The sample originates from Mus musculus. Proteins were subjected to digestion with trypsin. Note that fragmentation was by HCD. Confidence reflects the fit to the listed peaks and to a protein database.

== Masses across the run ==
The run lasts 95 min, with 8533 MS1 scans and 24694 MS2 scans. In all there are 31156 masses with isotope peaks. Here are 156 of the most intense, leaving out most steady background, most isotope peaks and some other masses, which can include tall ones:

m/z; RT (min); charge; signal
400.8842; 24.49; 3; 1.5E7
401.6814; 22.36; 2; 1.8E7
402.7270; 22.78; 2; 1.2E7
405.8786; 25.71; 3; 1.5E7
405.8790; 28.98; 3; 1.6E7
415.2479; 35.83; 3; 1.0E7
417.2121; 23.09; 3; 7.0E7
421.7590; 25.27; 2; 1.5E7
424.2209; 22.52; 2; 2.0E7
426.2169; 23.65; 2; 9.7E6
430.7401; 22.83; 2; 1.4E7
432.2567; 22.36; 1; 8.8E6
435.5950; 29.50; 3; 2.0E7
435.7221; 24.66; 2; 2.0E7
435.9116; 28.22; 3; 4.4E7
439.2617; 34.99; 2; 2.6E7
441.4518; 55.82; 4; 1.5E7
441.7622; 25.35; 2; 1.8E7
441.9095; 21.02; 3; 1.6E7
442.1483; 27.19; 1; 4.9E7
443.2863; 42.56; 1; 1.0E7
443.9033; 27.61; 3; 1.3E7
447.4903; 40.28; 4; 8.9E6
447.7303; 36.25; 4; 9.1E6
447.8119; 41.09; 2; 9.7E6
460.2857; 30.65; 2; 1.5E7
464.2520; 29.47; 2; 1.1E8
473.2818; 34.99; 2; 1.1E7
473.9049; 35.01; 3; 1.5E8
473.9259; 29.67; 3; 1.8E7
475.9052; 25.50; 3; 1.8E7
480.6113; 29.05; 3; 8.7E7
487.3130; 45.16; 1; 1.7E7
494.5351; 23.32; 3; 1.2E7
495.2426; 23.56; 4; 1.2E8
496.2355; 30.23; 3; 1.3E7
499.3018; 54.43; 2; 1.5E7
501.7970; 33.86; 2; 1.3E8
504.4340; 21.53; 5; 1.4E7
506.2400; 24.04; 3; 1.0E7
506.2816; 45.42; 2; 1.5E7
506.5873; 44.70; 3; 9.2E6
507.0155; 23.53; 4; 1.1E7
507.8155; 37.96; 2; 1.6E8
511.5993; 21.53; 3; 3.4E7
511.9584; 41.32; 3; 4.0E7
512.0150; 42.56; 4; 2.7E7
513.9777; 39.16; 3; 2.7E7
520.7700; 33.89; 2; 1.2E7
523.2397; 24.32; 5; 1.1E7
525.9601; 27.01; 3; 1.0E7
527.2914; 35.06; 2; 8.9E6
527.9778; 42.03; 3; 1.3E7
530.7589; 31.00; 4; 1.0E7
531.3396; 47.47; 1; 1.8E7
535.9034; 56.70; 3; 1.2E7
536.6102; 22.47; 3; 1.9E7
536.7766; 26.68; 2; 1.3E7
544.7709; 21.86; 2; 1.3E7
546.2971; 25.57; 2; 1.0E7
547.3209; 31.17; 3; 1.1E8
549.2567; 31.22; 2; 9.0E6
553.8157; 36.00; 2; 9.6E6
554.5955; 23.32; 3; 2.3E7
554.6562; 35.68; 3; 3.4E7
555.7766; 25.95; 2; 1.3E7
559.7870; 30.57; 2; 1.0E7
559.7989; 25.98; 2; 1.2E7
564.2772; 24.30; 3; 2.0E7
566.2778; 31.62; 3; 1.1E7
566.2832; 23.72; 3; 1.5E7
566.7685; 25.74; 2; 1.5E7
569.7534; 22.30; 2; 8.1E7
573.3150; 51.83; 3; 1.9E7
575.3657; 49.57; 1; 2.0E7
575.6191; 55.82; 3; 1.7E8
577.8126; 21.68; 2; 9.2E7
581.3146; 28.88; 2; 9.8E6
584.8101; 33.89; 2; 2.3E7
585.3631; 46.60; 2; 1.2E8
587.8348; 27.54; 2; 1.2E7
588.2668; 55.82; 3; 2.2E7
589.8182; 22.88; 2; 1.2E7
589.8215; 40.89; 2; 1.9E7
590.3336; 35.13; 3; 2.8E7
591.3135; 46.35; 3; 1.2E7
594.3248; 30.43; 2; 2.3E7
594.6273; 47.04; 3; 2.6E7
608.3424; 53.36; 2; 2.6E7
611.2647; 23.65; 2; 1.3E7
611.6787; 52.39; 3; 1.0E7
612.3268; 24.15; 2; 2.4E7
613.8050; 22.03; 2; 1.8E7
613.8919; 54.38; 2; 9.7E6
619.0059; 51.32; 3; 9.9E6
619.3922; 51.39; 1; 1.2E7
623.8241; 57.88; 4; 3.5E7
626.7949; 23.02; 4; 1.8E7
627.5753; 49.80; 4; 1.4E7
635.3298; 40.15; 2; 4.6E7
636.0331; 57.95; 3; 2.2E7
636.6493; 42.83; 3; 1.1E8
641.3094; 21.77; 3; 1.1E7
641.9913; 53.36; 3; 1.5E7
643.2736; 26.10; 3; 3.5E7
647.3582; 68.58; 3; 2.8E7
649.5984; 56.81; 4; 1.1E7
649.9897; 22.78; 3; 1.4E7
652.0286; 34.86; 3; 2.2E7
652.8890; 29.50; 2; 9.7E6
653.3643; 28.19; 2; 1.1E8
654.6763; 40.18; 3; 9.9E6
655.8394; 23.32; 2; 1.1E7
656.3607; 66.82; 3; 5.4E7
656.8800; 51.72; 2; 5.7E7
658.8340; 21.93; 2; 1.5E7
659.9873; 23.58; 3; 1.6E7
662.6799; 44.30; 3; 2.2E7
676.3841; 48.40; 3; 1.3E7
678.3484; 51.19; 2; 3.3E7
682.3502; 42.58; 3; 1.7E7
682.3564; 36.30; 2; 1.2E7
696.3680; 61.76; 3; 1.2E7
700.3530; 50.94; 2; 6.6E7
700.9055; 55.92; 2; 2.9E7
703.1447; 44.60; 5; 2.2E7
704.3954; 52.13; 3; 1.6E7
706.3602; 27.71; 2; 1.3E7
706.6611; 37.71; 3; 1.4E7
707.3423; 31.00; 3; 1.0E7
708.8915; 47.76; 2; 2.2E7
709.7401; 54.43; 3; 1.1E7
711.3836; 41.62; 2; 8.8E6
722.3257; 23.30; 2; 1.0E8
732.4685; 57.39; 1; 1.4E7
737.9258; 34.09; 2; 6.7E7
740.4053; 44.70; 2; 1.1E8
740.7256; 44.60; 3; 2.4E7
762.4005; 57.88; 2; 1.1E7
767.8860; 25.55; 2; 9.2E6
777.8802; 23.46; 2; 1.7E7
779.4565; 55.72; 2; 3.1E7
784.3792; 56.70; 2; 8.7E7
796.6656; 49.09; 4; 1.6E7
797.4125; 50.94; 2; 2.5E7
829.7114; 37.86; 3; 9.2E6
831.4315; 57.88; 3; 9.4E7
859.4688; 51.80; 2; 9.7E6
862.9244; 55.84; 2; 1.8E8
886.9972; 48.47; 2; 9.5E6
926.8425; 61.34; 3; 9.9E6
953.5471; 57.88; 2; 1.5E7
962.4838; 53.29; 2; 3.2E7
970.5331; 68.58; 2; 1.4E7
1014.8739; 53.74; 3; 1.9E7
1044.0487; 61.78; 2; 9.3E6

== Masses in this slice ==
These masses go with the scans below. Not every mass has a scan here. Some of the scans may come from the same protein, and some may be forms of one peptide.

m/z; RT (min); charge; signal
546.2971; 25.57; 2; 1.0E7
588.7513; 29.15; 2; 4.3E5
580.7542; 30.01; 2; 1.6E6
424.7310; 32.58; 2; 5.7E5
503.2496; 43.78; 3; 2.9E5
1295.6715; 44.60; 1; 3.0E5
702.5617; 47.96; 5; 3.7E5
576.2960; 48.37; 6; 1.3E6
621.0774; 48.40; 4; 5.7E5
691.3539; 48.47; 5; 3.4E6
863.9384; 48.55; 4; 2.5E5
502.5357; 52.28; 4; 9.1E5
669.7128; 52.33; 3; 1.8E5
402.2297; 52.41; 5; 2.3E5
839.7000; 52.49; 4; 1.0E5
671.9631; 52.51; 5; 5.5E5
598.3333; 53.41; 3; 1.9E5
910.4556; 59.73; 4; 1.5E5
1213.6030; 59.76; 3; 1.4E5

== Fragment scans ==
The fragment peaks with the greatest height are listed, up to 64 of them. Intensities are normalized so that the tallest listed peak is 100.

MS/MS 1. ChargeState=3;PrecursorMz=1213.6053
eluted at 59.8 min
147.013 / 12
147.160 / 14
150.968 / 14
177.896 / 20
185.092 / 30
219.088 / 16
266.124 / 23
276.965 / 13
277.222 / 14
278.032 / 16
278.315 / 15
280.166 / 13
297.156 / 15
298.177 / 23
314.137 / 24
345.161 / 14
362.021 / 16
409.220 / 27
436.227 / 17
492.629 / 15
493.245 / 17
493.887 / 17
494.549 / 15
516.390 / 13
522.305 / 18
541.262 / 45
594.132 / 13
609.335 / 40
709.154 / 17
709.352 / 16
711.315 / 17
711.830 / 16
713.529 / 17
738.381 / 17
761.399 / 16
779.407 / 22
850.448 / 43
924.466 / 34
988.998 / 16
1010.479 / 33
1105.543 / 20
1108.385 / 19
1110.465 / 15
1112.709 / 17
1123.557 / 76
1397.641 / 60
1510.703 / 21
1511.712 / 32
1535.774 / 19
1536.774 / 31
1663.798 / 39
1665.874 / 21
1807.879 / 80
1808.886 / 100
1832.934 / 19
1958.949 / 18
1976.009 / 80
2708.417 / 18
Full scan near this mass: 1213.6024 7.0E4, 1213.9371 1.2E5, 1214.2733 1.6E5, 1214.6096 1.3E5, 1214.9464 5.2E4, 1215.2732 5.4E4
Peak labels: 185.09 -> internal-PS, 266.12 -> b3, 280.17 -> internal-LPS-18, 297.16 -> internal-QPA, 298.18 -> internal-LPS, 314.14 -> internal-PSE, 345.16 -> internal-LAC[+57.0215], 409.22 -> y3, 436.23 -> b5, 522.31 -> y4, 541.26 -> internal-PSEVQ, 609.34 -> y5, 738.38 -> y6, 761.40 -> b8-18, 779.41 -> b8, 850.45 -> b9, 924.47 -> y7, 1010.48 -> b10, 1105.54 -> b11-18, 1123.56 -> b11, 1397.64 -> y11, 1510.70 -> y12, 1511.71 -> y12 iso1, 1535.77 -> b15, 1536.77 -> b15 iso1, 1663.80 -> b16, 1807.88 -> y15, 1808.89 -> y15 iso1, 1958.95 -> y17-17, 1976.01 -> y17
Candidates, best first: {"GHALGETLAC[+57.0215]LPSEVQPAPSLLSQEEWESLFSR": 0.99}
Source protein: Fatty acid synthase (Fasn, P19096)

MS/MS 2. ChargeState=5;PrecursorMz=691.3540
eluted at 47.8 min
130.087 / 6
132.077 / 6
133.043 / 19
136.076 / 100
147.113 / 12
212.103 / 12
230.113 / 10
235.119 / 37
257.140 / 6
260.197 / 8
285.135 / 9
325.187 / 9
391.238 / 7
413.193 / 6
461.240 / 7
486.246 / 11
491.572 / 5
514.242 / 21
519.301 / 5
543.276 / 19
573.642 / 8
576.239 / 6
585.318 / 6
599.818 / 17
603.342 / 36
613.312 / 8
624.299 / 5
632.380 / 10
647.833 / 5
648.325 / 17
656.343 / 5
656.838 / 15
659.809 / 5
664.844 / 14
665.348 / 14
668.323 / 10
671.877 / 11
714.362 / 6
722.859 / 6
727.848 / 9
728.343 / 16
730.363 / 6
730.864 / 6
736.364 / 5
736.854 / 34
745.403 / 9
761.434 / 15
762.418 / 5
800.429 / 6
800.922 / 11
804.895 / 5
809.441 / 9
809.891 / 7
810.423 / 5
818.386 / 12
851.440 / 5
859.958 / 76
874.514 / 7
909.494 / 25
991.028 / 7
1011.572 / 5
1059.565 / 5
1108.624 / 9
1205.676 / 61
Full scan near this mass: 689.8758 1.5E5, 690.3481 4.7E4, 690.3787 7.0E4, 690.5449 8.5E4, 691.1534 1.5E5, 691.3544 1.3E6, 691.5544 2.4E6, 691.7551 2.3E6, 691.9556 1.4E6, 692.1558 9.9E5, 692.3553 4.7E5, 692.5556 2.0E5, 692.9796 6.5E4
Peak labels: 130.09 -> y1-17, 133.04 -> imm. C(cam), 136.08 -> imm. Y, 147.11 -> y1, 212.10 -> internal-PN, 230.11 -> internal-TQ, 235.12 -> b2, 257.14 -> internal-FH-28, 260.20 -> y2, 285.14 -> internal-FH, 325.19 -> internal-PNI, 391.24 -> y3, 413.19 -> internal-QFH, 491.57 -> b13^3, 514.24 -> internal-TQFH, 519.30 -> y4, 543.28 -> b10^2, 573.64 -> y14^3, 576.24 -> b5, 599.82 -> b11^2, 603.34 -> y10^2, 624.30 -> internal-PPEN[+0.9840]GK, 632.38 -> y5, 647.83 -> b12-18^2, 648.33 -> b12-17^2, 656.84 -> b12^2, 671.88 -> y11^2, 714.36 -> y17^3, 727.85 -> b13-18^2, 728.34 -> b13-17^2, 736.85 -> b13^2, 745.40 -> y12^2, 761.43 -> y6, 800.43 -> y13-18^2, 800.92 -> y13-17^2, 809.44 -> y13^2, 818.39 -> b14^2, 851.44 -> y14-17^2, 859.96 -> y14^2, 874.51 -> y7, 909.49 -> y15^2, 991.03 -> y16^2, 1011.57 -> y8, 1108.62 -> y9, 1205.68 -> y10
Candidates, best first: {"HPPEN[+0.9840]GKPNILNC[+57.0215]YVTQFHPPHIEIQMLK": 0.95}
Source protein: Beta-2-microglobulin (B2m, P01887)

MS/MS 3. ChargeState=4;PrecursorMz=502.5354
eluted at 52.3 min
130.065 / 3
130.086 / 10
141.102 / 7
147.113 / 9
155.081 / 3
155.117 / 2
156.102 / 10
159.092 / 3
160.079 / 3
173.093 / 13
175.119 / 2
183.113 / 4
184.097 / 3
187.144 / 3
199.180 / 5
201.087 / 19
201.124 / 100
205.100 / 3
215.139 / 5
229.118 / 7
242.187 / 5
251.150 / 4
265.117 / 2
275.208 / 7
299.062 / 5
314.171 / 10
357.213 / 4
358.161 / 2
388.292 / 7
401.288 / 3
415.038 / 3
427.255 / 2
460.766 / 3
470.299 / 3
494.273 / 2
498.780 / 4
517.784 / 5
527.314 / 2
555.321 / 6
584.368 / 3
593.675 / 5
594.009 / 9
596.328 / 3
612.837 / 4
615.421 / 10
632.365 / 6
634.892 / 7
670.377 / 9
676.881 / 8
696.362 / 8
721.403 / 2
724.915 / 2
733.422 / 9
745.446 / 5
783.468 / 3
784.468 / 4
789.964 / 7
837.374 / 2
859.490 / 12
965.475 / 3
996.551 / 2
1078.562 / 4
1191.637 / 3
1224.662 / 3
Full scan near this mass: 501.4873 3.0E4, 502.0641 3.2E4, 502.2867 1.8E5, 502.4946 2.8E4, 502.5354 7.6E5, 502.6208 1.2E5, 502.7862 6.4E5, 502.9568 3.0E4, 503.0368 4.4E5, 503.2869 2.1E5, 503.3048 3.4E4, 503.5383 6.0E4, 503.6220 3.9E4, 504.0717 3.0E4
Peak labels: 130.09 -> y1-17, 147.11 -> y1, 173.09 -> internal-AE-28, 201.09 -> internal-AE, 201.12 -> a2, 229.12 -> b2, 242.19 -> internal-IK, 251.15 -> internal-IH, 275.21 -> y2, 314.17 -> internal-IAE, 357.21 -> internal-IKD, 358.16 -> internal-LED, 388.29 -> y3, 427.26 -> internal-IAEI, 470.30 -> internal-IIKD, 494.27 -> internal-KDIH, 498.78 -> y8^2, 555.32 -> y9^2, 593.68 -> y15^3, 594.01 -> y15^3 iso1, 612.84 -> y10^2, 632.37 -> y5, 676.88 -> y11^2, 724.92 -> y12-17^2, 733.42 -> y12^2, 745.45 -> y6, 783.47 -> b7, 789.96 -> y13^2, 859.49 -> y7, 996.55 -> y8, 1224.66 -> y10
Candidates, best first: {"DIAEIIKDIHNLEDIKK": 0.99}
Source protein: Laminin subunit gamma-1 (Lamc1, P02468)

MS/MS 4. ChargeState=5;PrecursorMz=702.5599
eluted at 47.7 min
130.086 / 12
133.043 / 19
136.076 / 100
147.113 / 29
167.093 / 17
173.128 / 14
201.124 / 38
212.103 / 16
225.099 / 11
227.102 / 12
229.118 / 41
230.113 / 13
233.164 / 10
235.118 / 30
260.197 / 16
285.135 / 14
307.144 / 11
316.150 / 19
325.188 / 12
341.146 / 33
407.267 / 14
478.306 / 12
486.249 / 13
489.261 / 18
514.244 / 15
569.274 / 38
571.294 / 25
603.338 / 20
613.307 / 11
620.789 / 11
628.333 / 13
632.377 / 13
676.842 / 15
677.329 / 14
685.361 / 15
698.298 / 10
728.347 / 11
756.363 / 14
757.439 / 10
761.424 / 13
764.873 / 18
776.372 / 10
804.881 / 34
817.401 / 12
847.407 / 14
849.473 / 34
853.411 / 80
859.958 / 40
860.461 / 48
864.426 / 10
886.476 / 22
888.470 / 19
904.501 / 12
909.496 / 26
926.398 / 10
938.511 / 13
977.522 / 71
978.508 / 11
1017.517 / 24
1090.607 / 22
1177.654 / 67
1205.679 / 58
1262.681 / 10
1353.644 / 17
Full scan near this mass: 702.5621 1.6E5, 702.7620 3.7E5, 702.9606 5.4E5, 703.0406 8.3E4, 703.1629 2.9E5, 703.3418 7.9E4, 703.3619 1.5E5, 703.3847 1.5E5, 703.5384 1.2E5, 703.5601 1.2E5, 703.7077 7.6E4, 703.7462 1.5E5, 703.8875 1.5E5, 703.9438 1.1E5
Peak labels: 130.09 -> y1-17, 133.04 -> imm. C(cam), 136.08 -> imm. Y, 147.11 -> y1, 235.12 -> b2, 260.20 -> y2, 325.19 -> internal-PNI, 341.15 -> internal-PEN, 514.24 -> internal-TQFH, 571.29 -> b10^2, 603.34 -> y10^2, 632.38 -> y5, 756.36 -> b13-17^2, 761.42 -> y6, 764.87 -> b13^2, 817.40 -> b7, 859.96 -> y14^2, 860.46 -> y14^2 iso1, 909.50 -> y15^2, 1090.61 -> y9-18, 1205.68 -> y10
Candidates, best first: {"HPPENGK[+57.0215]PNILNC[+57.0215]YVTQFHPPHIEIQMLK": 0.25}
Source protein: Beta-2-microglobulin (B2m, P01887), if the peptide is right

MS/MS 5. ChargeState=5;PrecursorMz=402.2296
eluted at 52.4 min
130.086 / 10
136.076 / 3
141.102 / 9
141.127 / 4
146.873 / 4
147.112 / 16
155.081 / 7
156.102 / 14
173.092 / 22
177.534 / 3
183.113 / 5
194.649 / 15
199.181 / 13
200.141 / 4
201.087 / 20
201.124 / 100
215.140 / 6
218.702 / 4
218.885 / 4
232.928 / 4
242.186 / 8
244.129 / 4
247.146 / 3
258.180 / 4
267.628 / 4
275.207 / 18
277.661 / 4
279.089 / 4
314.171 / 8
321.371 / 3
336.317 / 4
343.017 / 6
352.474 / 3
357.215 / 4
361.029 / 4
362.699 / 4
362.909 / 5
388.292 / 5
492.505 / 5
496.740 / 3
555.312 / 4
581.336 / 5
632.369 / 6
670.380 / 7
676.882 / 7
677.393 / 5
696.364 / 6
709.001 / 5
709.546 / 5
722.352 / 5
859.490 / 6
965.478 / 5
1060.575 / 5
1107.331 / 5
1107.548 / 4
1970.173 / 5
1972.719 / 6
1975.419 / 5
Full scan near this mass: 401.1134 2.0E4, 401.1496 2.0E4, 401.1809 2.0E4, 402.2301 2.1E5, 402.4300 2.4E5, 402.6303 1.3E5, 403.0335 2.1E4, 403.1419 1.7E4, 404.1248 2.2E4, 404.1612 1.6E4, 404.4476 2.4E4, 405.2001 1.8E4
Same neutral mass as scan 3, at another charge and at about the same time. Shared peaks include that scan's y1, y2, y3, y5, y7, y9^2 and y11^2.
Peak labels: 130.09 -> y1-17, 147.11 -> y1, 173.09 -> internal-AE-28, 194.65 -> y3^2, 201.09 -> internal-AE, 201.12 -> a2, 242.19 -> internal-IK, 244.13 -> internal-KD, 258.18 -> y2-17, 275.21 -> y2, 314.17 -> internal-IAE, 357.22 -> internal-IKD, 388.29 -> y3, 555.31 -> y9^2, 632.37 -> y5, 676.88 -> y11^2, 859.49 -> y7
Candidates, best first: {"DIAEIIKDIHNLEDIKK": 0.90}
Source protein: Laminin subunit gamma-1 (Lamc1, P02468)

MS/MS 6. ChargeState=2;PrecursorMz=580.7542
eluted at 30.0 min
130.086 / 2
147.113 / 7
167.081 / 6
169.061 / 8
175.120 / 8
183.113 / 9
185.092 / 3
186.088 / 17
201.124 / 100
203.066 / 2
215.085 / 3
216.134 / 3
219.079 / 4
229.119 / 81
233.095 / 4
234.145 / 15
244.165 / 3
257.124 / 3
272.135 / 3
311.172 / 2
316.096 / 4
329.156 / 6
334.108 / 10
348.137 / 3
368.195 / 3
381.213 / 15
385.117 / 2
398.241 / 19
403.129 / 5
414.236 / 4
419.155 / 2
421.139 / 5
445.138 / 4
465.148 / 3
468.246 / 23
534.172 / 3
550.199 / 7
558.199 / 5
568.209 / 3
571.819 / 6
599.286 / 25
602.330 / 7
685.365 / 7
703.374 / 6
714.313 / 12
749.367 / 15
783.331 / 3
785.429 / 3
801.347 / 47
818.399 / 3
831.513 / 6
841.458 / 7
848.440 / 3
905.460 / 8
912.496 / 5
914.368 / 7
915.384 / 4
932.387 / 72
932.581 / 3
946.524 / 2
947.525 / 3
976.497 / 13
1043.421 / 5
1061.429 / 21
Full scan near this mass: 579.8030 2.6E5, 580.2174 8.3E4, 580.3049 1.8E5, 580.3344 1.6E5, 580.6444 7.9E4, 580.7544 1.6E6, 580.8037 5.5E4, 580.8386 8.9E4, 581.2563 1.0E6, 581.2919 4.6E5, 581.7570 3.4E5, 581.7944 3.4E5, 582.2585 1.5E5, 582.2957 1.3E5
Peak labels: 130.09 -> y1-17, 147.11 -> y1, 201.12 -> a2, 203.07 -> internal-SD, 216.13 -> y2-18, 219.08 -> internal-MS, 229.12 -> b2, 234.15 -> y2, 316.10 -> internal-MSD-18, 334.11 -> internal-MSD, 381.21 -> y3, 421.14 -> internal-SDMS, 465.15 -> internal-MSDM, 468.25 -> y4, 599.29 -> y5, 714.31 -> y6, 783.33 -> y7-18, 801.35 -> y7, 914.37 -> y8-18, 932.39 -> y8, 1043.42 -> y9-18, 1061.43 -> y9
Candidates, best first: {"VEMSDMSFSK": 0.99}
Source protein: Beta-2-microglobulin (B2m, P01887)
Likely also present: GQAGVM[+15.9949]GFPGPK, 2+, precursor 581.29. Ions: 186.09 -> b2, 244.17 -> y2, 257.12 -> b3, 398.24 -> y4, 602.33 -> y6, 749.37 -> y7, 848.44 -> y8, 905.46 -> y9, 976.50 -> y10

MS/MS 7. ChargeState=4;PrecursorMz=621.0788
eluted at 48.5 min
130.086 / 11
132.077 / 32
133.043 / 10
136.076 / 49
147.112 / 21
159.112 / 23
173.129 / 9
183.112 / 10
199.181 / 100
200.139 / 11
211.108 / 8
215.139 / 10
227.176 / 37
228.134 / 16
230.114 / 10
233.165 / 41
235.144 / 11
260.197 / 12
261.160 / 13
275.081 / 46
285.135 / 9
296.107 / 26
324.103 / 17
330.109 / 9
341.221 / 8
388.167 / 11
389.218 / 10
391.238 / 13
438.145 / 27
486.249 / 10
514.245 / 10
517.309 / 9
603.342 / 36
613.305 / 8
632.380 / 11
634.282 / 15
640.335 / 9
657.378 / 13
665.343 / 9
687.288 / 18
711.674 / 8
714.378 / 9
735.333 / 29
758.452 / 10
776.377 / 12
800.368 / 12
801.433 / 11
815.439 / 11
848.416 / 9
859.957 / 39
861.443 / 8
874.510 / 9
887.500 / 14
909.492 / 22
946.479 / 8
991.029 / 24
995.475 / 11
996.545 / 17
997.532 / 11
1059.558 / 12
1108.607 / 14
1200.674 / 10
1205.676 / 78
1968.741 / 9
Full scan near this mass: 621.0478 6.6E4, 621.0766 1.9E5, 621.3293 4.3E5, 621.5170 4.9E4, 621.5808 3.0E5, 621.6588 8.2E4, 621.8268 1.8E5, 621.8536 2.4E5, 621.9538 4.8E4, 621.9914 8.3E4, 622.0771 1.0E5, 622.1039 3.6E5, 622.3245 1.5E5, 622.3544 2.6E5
Against scan 2, this peptide measures about 971.45 Da lighter. The peaks in common include scan 2's y5, y7, y9, y10, y10^2, y14^2, y15^2 and y16^2.
Peak labels: 130.09 -> y1-17, 133.04 -> imm. C(cam), 136.08 -> imm. Y, 147.11 -> y1, 199.18 -> a2, 200.14 -> internal-LN-28, 227.18 -> b2, 228.13 -> internal-LN, 230.11 -> internal-TQ, 260.20 -> y2, 275.08 -> internal-NC[+57.0215], 285.14 -> internal-FH, 296.11 -> internal-C[+57.0215]Y-28, 324.10 -> internal-C[+57.0215]Y, 341.22 -> b3, 388.17 -> internal-LNC[+57.0215], 391.24 -> y3, 438.15 -> internal-NC[+57.0215]Y, 514.25 -> internal-TQFH, 603.34 -> y10^2, 632.38 -> y5, 859.96 -> y14^2, 874.51 -> y7, 909.49 -> y15^2, 991.03 -> y16^2, 1108.61 -> y9, 1205.68 -> y10
Candidates, best first: {"ILNC[+57.0215]YVTQFHPPHIEIQMLK": 0.99}
Source protein: Beta-2-microglobulin (B2m, P01887)

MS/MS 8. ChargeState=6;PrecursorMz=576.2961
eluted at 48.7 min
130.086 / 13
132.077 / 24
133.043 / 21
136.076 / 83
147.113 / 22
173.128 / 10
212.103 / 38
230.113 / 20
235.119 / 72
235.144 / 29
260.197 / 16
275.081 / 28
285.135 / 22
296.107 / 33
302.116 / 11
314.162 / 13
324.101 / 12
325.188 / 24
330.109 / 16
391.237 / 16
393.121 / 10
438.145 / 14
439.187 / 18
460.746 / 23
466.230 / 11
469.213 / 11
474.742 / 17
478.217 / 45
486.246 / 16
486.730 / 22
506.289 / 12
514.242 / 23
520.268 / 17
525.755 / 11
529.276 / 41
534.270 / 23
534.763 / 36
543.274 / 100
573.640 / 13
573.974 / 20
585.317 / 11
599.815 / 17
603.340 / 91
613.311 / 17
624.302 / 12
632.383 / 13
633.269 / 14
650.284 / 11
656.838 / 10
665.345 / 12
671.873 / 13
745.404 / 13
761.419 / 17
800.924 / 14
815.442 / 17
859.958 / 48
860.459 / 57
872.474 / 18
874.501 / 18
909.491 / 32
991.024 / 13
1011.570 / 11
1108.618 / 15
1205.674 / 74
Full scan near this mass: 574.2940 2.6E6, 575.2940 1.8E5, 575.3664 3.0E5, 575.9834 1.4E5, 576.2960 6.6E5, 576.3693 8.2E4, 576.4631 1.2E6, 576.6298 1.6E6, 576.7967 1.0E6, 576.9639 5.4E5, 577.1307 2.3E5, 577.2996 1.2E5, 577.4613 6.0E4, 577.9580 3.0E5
The same neutral mass as scan 2, in a different charge state. The peaks in common include scan 2's y10, y10^2, y11^2, y12^2, y14^2, y14^3, y15^2 and y16^2.
Peak labels: 130.09 -> y1-17, 133.04 -> imm. C(cam), 136.08 -> imm. Y, 147.11 -> y1, 212.10 -> internal-PN, 230.11 -> internal-TQ, 235.12 -> b2, 260.20 -> y2, 275.08 -> internal-NC[+57.0215], 285.14 -> internal-FH, 296.11 -> internal-C[+57.0215]Y-28, 314.16 -> b3-18, 324.10 -> internal-C[+57.0215]Y, 325.19 -> internal-PNI, 391.24 -> y3, 438.15 -> internal-NC[+57.0215]Y, 478.22 -> b9-17^2, 486.73 -> b9^2, 506.29 -> y8^2, 514.24 -> internal-TQFH, 534.27 -> b10-18^2, 534.76 -> b10-17^2, 543.27 -> b10^2, 573.64 -> y14^3, 573.97 -> y14^3 iso1, 599.82 -> b11^2, 603.34 -> y10^2, 624.30 -> internal-PPEN[+0.9840]GK, 632.38 -> y5, 633.27 -> b6, 656.84 -> b12^2, 671.87 -> y11^2, 745.40 -> y12^2, 761.42 -> y6, 800.92 -> y13-17^2, 859.96 -> y14^2, 860.46 -> y14^2 iso1, 874.50 -> y7, 909.49 -> y15^2, 991.02 -> y16^2, 1011.57 -> y8, 1108.62 -> y9, 1205.67 -> y10
Candidates, best first: {"HPPEN[+0.9840]GKPNILNC[+57.0215]YVTQFHPPHIEIQMLK": 0.90}
Source protein: Beta-2-microglobulin (B2m, P01887)

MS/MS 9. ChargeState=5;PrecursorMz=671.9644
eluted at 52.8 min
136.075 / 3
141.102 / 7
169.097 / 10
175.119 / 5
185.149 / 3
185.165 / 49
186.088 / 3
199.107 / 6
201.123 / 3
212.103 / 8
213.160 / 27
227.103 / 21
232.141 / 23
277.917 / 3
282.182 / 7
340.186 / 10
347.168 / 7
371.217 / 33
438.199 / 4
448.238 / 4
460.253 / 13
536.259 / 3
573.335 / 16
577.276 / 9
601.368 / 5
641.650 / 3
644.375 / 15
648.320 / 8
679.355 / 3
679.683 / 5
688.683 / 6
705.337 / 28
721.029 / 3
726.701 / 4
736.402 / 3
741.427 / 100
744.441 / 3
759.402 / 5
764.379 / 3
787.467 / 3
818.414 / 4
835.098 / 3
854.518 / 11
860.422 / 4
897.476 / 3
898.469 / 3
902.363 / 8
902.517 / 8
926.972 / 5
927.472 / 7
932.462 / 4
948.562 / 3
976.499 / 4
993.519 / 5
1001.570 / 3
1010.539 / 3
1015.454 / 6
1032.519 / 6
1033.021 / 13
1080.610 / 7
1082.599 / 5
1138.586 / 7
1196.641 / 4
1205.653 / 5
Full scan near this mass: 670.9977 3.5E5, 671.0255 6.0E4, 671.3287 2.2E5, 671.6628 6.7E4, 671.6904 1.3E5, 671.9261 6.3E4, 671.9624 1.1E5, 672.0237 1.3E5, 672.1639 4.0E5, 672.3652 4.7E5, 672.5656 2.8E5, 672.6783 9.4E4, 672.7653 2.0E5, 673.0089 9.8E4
Peak labels: 141.10 -> internal-AP-28, 169.10 -> internal-AP, 175.12 -> y1, 185.17 -> a2, 199.11 -> internal-PE-28, 201.12 -> internal-LS, 212.10 -> internal-PN, 213.16 -> b2, 227.10 -> internal-PE, 232.14 -> y2, 282.18 -> internal-IPA, 340.19 -> internal-PEI, 347.17 -> y3, 371.22 -> y7^2, 438.20 -> internal-PNPE, 460.25 -> y4, 573.34 -> y5, 644.38 -> y6, 741.43 -> y7, 759.40 -> b20^3, 854.52 -> y8, 948.56 -> b9, 1080.61 -> y10, 1138.59 -> b20^2, 1205.65 -> b11
Candidates, best first: {"VLLSLEHGVWAPNLHFHNPNPEIPALLDGR": 0.90}
Source protein: Fatty acid synthase (Fasn, P19096)

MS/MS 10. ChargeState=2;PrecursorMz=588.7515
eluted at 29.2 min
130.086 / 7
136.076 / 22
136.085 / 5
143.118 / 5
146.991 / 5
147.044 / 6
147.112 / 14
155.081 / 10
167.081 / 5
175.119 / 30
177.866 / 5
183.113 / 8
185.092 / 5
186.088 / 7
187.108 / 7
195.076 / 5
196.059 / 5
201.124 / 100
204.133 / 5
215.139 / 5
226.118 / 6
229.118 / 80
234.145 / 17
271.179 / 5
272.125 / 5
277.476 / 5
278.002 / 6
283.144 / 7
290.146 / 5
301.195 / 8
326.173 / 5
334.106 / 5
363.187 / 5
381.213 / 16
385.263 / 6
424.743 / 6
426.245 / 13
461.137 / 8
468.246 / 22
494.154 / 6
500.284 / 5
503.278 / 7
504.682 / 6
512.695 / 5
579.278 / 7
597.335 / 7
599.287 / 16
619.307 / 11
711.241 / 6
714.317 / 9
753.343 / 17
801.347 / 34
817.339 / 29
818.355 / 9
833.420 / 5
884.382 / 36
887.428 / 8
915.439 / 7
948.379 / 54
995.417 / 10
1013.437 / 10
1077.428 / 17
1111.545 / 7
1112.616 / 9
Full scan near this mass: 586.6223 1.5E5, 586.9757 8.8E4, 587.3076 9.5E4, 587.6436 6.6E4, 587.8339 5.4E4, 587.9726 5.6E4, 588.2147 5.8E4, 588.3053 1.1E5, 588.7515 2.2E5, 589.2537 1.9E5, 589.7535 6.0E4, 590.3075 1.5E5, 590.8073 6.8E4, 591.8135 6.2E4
Relative to scan 6, this peptide measures about 15.99 Da heavier. Shared peaks include that scan's b2, y1, y2, y3, y4, y5, y6 and y7. Moved by the same mass: that scan's y8 to 948.38, y9 to 1077.43.
Peak labels: 130.09 -> y1-17, 147.11 -> y1, 201.12 -> a2, 229.12 -> b2, 234.15 -> y2, 334.11 -> internal-SDM, 381.21 -> y3, 468.25 -> y4, 599.29 -> y5, 714.32 -> y6, 801.35 -> y7, 884.38 -> y8-64, 948.38 -> y8, 1077.43 -> y9
Candidates, best first: {"VEM[+15.9949]SDMSFSK": 0.98}
Source protein: Beta-2-microglobulin (B2m, P01887)

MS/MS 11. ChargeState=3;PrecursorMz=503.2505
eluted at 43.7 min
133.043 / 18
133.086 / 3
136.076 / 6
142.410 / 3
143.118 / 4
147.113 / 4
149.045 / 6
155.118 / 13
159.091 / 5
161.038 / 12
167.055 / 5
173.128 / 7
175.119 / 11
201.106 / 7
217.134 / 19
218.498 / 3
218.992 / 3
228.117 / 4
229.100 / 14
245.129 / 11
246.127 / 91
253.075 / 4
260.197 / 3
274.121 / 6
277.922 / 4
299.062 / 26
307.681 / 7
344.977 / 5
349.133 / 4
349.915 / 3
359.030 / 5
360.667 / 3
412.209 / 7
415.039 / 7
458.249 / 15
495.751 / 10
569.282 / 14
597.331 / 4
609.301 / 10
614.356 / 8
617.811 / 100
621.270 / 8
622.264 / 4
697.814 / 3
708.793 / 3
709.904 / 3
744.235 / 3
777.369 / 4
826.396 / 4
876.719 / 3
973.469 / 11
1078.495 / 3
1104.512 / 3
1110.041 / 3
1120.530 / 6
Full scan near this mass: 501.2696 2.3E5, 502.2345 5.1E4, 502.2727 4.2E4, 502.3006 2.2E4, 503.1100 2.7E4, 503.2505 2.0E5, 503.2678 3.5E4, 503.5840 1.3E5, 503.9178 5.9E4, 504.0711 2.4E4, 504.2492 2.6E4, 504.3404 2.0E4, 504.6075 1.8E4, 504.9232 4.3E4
Peak labels: 133.04 -> a1, 159.09 -> imm. W, 175.12 -> y1, 217.13 -> internal-PF-28, 245.13 -> internal-PF, 246.13 -> a2, 274.12 -> b2, 307.68 -> y4^2, 412.21 -> y9^3, 458.25 -> y3, 495.75 -> y7^2, 569.28 -> y8^2, 597.33 -> y4-17, 609.30 -> y9-17^2, 614.36 -> y4, 617.81 -> y9^2, 621.27 -> internal-PFFND, 777.37 -> internal-PFFNDR, 826.40 -> y6-17, 973.47 -> y7-17, 1120.53 -> y8-17
Candidates, best first: {"C[+57.0215]LPFFNDRPWR": 0.99}
Source protein: Laminin subunit gamma-1 (Lamc1, P02468)

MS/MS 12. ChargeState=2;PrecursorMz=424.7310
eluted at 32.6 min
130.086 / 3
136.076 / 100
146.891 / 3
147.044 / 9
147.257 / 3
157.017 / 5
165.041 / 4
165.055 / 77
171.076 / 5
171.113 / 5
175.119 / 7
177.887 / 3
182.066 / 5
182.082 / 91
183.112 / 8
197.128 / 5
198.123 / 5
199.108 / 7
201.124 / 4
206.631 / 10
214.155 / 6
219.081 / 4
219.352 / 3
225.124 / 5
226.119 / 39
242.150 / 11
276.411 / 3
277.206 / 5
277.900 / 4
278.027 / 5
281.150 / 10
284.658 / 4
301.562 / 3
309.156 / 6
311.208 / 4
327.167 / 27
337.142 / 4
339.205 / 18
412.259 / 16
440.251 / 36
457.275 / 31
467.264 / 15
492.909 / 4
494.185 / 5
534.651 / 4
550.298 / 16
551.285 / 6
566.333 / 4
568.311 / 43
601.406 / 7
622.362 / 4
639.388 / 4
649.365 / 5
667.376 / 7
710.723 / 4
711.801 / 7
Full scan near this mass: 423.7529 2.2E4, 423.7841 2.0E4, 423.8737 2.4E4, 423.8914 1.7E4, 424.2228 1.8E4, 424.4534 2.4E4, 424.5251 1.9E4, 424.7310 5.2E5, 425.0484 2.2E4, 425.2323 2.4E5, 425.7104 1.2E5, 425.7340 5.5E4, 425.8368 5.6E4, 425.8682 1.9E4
Peak labels: 136.08 -> imm. Y, 171.11 -> a2, 182.08 -> y1, 198.12 -> internal-PQ-28, 199.11 -> b2, 214.16 -> internal-QI-28, 226.12 -> internal-PQ, 242.15 -> internal-QI, 281.15 -> y2, 309.16 -> b3-18, 327.17 -> b3, 339.21 -> internal-PQI, 440.25 -> b4, 467.26 -> internal-PQIQ, 550.30 -> b5-18, 551.29 -> b5-17, 566.33 -> internal-PQIQV, 568.31 -> b5, 649.37 -> b6-18, 667.38 -> b6
Candidates, best first: {"TPQIQVY": 0.95}
Source protein: Beta-2-microglobulin (B2m, P01887)

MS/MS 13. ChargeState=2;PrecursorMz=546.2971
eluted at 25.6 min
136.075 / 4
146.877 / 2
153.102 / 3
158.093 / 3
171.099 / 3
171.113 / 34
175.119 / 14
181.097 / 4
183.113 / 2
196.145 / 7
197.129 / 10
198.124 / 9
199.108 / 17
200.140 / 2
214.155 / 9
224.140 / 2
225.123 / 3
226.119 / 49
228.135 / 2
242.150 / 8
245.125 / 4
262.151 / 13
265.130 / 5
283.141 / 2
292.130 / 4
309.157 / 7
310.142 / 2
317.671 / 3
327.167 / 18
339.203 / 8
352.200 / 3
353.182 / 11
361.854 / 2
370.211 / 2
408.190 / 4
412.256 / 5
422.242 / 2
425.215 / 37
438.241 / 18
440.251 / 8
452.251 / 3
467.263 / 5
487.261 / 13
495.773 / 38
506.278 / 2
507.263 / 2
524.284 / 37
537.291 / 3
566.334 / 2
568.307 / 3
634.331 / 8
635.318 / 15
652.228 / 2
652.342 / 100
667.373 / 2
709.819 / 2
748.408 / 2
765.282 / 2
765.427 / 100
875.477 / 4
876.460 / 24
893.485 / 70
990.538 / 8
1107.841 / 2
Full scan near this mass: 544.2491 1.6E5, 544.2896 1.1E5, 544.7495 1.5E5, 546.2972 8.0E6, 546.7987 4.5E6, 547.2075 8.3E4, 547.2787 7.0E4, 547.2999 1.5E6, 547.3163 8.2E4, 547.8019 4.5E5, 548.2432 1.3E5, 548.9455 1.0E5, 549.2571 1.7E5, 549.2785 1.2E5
Against scan 12, this peptide measures about 243.13 Da heavier. The peaks in common include scan 12's b2, b3, b4, b5 and b6. Shifted by that mass: that scan's y1 to 425.22 (y3 here), y2 to 524.28 (y4 here).
Peak labels: 136.08 -> imm. Y, 158.09 -> y1-17, 171.11 -> a2, 175.12 -> y1, 181.10 -> b2-18, 198.12 -> internal-PQ-28, 199.11 -> b2, 200.14 -> internal-QV-28, 214.16 -> internal-QI-28, 226.12 -> internal-PQ, 228.14 -> internal-QV, 242.15 -> internal-QI, 245.13 -> y2-17, 262.15 -> y2, 309.16 -> b3-18, 310.14 -> b3-17, 317.67 -> y5-18^2, 327.17 -> b3, 339.20 -> internal-PQI, 370.21 -> internal-QIQ, 408.19 -> y3-17, 412.26 -> a4, 422.24 -> b4-18, 425.22 -> y3, 438.24 -> y7-18^2, 440.25 -> b4, 467.26 -> internal-PQIQ, 487.26 -> y8-17^2, 495.77 -> y8^2, 506.28 -> y4-18, 524.28 -> y4, 537.29 -> prec-18^2, 566.33 -> internal-PQIQV, 568.31 -> b5, 634.33 -> y5-18, 635.32 -> y5-17, 652.34 -> y5, 667.37 -> b6, 765.43 -> y6, 875.48 -> y7-18, 876.46 -> y7-17, 893.49 -> y7, 990.54 -> y8
Candidates, best first: {"TPQIQVYSR": 0.99}
Source protein: Beta-2-microglobulin (B2m, P01887)

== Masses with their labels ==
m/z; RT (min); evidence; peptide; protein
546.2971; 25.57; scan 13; TPQIQVYSR; B2m
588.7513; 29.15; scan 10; VEM[+15.9949]SDMSFSK; B2m
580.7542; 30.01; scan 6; VEMSDMSFSK; B2m
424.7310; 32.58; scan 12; TPQIQVY; B2m
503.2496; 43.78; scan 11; C[+57.0215]LPFFNDRPWR; Lamc1
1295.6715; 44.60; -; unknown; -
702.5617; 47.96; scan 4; HPPENGK[+57.0215]PNILNC[+57.0215]YVTQFHPPHIEIQMLK (only a guess); B2m, if the peptide is right
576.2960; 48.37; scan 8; HPPEN[+0.9840]GKPNILNC[+57.0215]YVTQFHPPHIEIQMLK; B2m
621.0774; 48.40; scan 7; ILNC[+57.0215]YVTQFHPPHIEIQMLK; B2m
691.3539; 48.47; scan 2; HPPEN[+0.9840]GKPNILNC[+57.0215]YVTQFHPPHIEIQMLK; B2m
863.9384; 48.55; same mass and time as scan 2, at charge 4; HPPEN[+0.9840]GKPNILNC[+57.0215]YVTQFHPPHIEIQMLK; B2m
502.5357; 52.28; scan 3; DIAEIIKDIHNLEDIKK; Lamc1
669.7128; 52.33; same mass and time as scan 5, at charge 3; DIAEIIKDIHNLEDIKK; Lamc1
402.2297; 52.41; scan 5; DIAEIIKDIHNLEDIKK; Lamc1
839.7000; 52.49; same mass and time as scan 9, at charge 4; VLLSLEHGVWAPNLHFHNPNPEIPALLDGR; Fasn
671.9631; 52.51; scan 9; VLLSLEHGVWAPNLHFHNPNPEIPALLDGR; Fasn
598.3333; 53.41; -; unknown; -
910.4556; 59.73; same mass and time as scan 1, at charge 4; GHALGETLAC[+57.0215]LPSEVQPAPSLLSQEEWESLFSR; Fasn
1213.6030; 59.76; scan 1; GHALGETLAC[+57.0215]LPSEVQPAPSLLSQEEWESLFSR; Fasn

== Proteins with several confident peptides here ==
- Scans 1 and 9: 2 peptides of Fatty acid synthase (Fasn, P19096). These scans cover residues 344-373 and 1345-1377 of its 2504 residues.
- Scans 2, 6, 7, 8, 10, 12 and 13: 5 peptides of Beta-2-microglobulin (B2m, P01887). These scans cover residues 24-61 and 69-78 of its 119 residues. Scan 4 may belong here too.
- Scans 3, 5 and 11: 2 peptides of Laminin subunit gamma-1 (Lamc1, P02468). These scans cover residues 317-327 and 1576-1592 of its 1607 residues.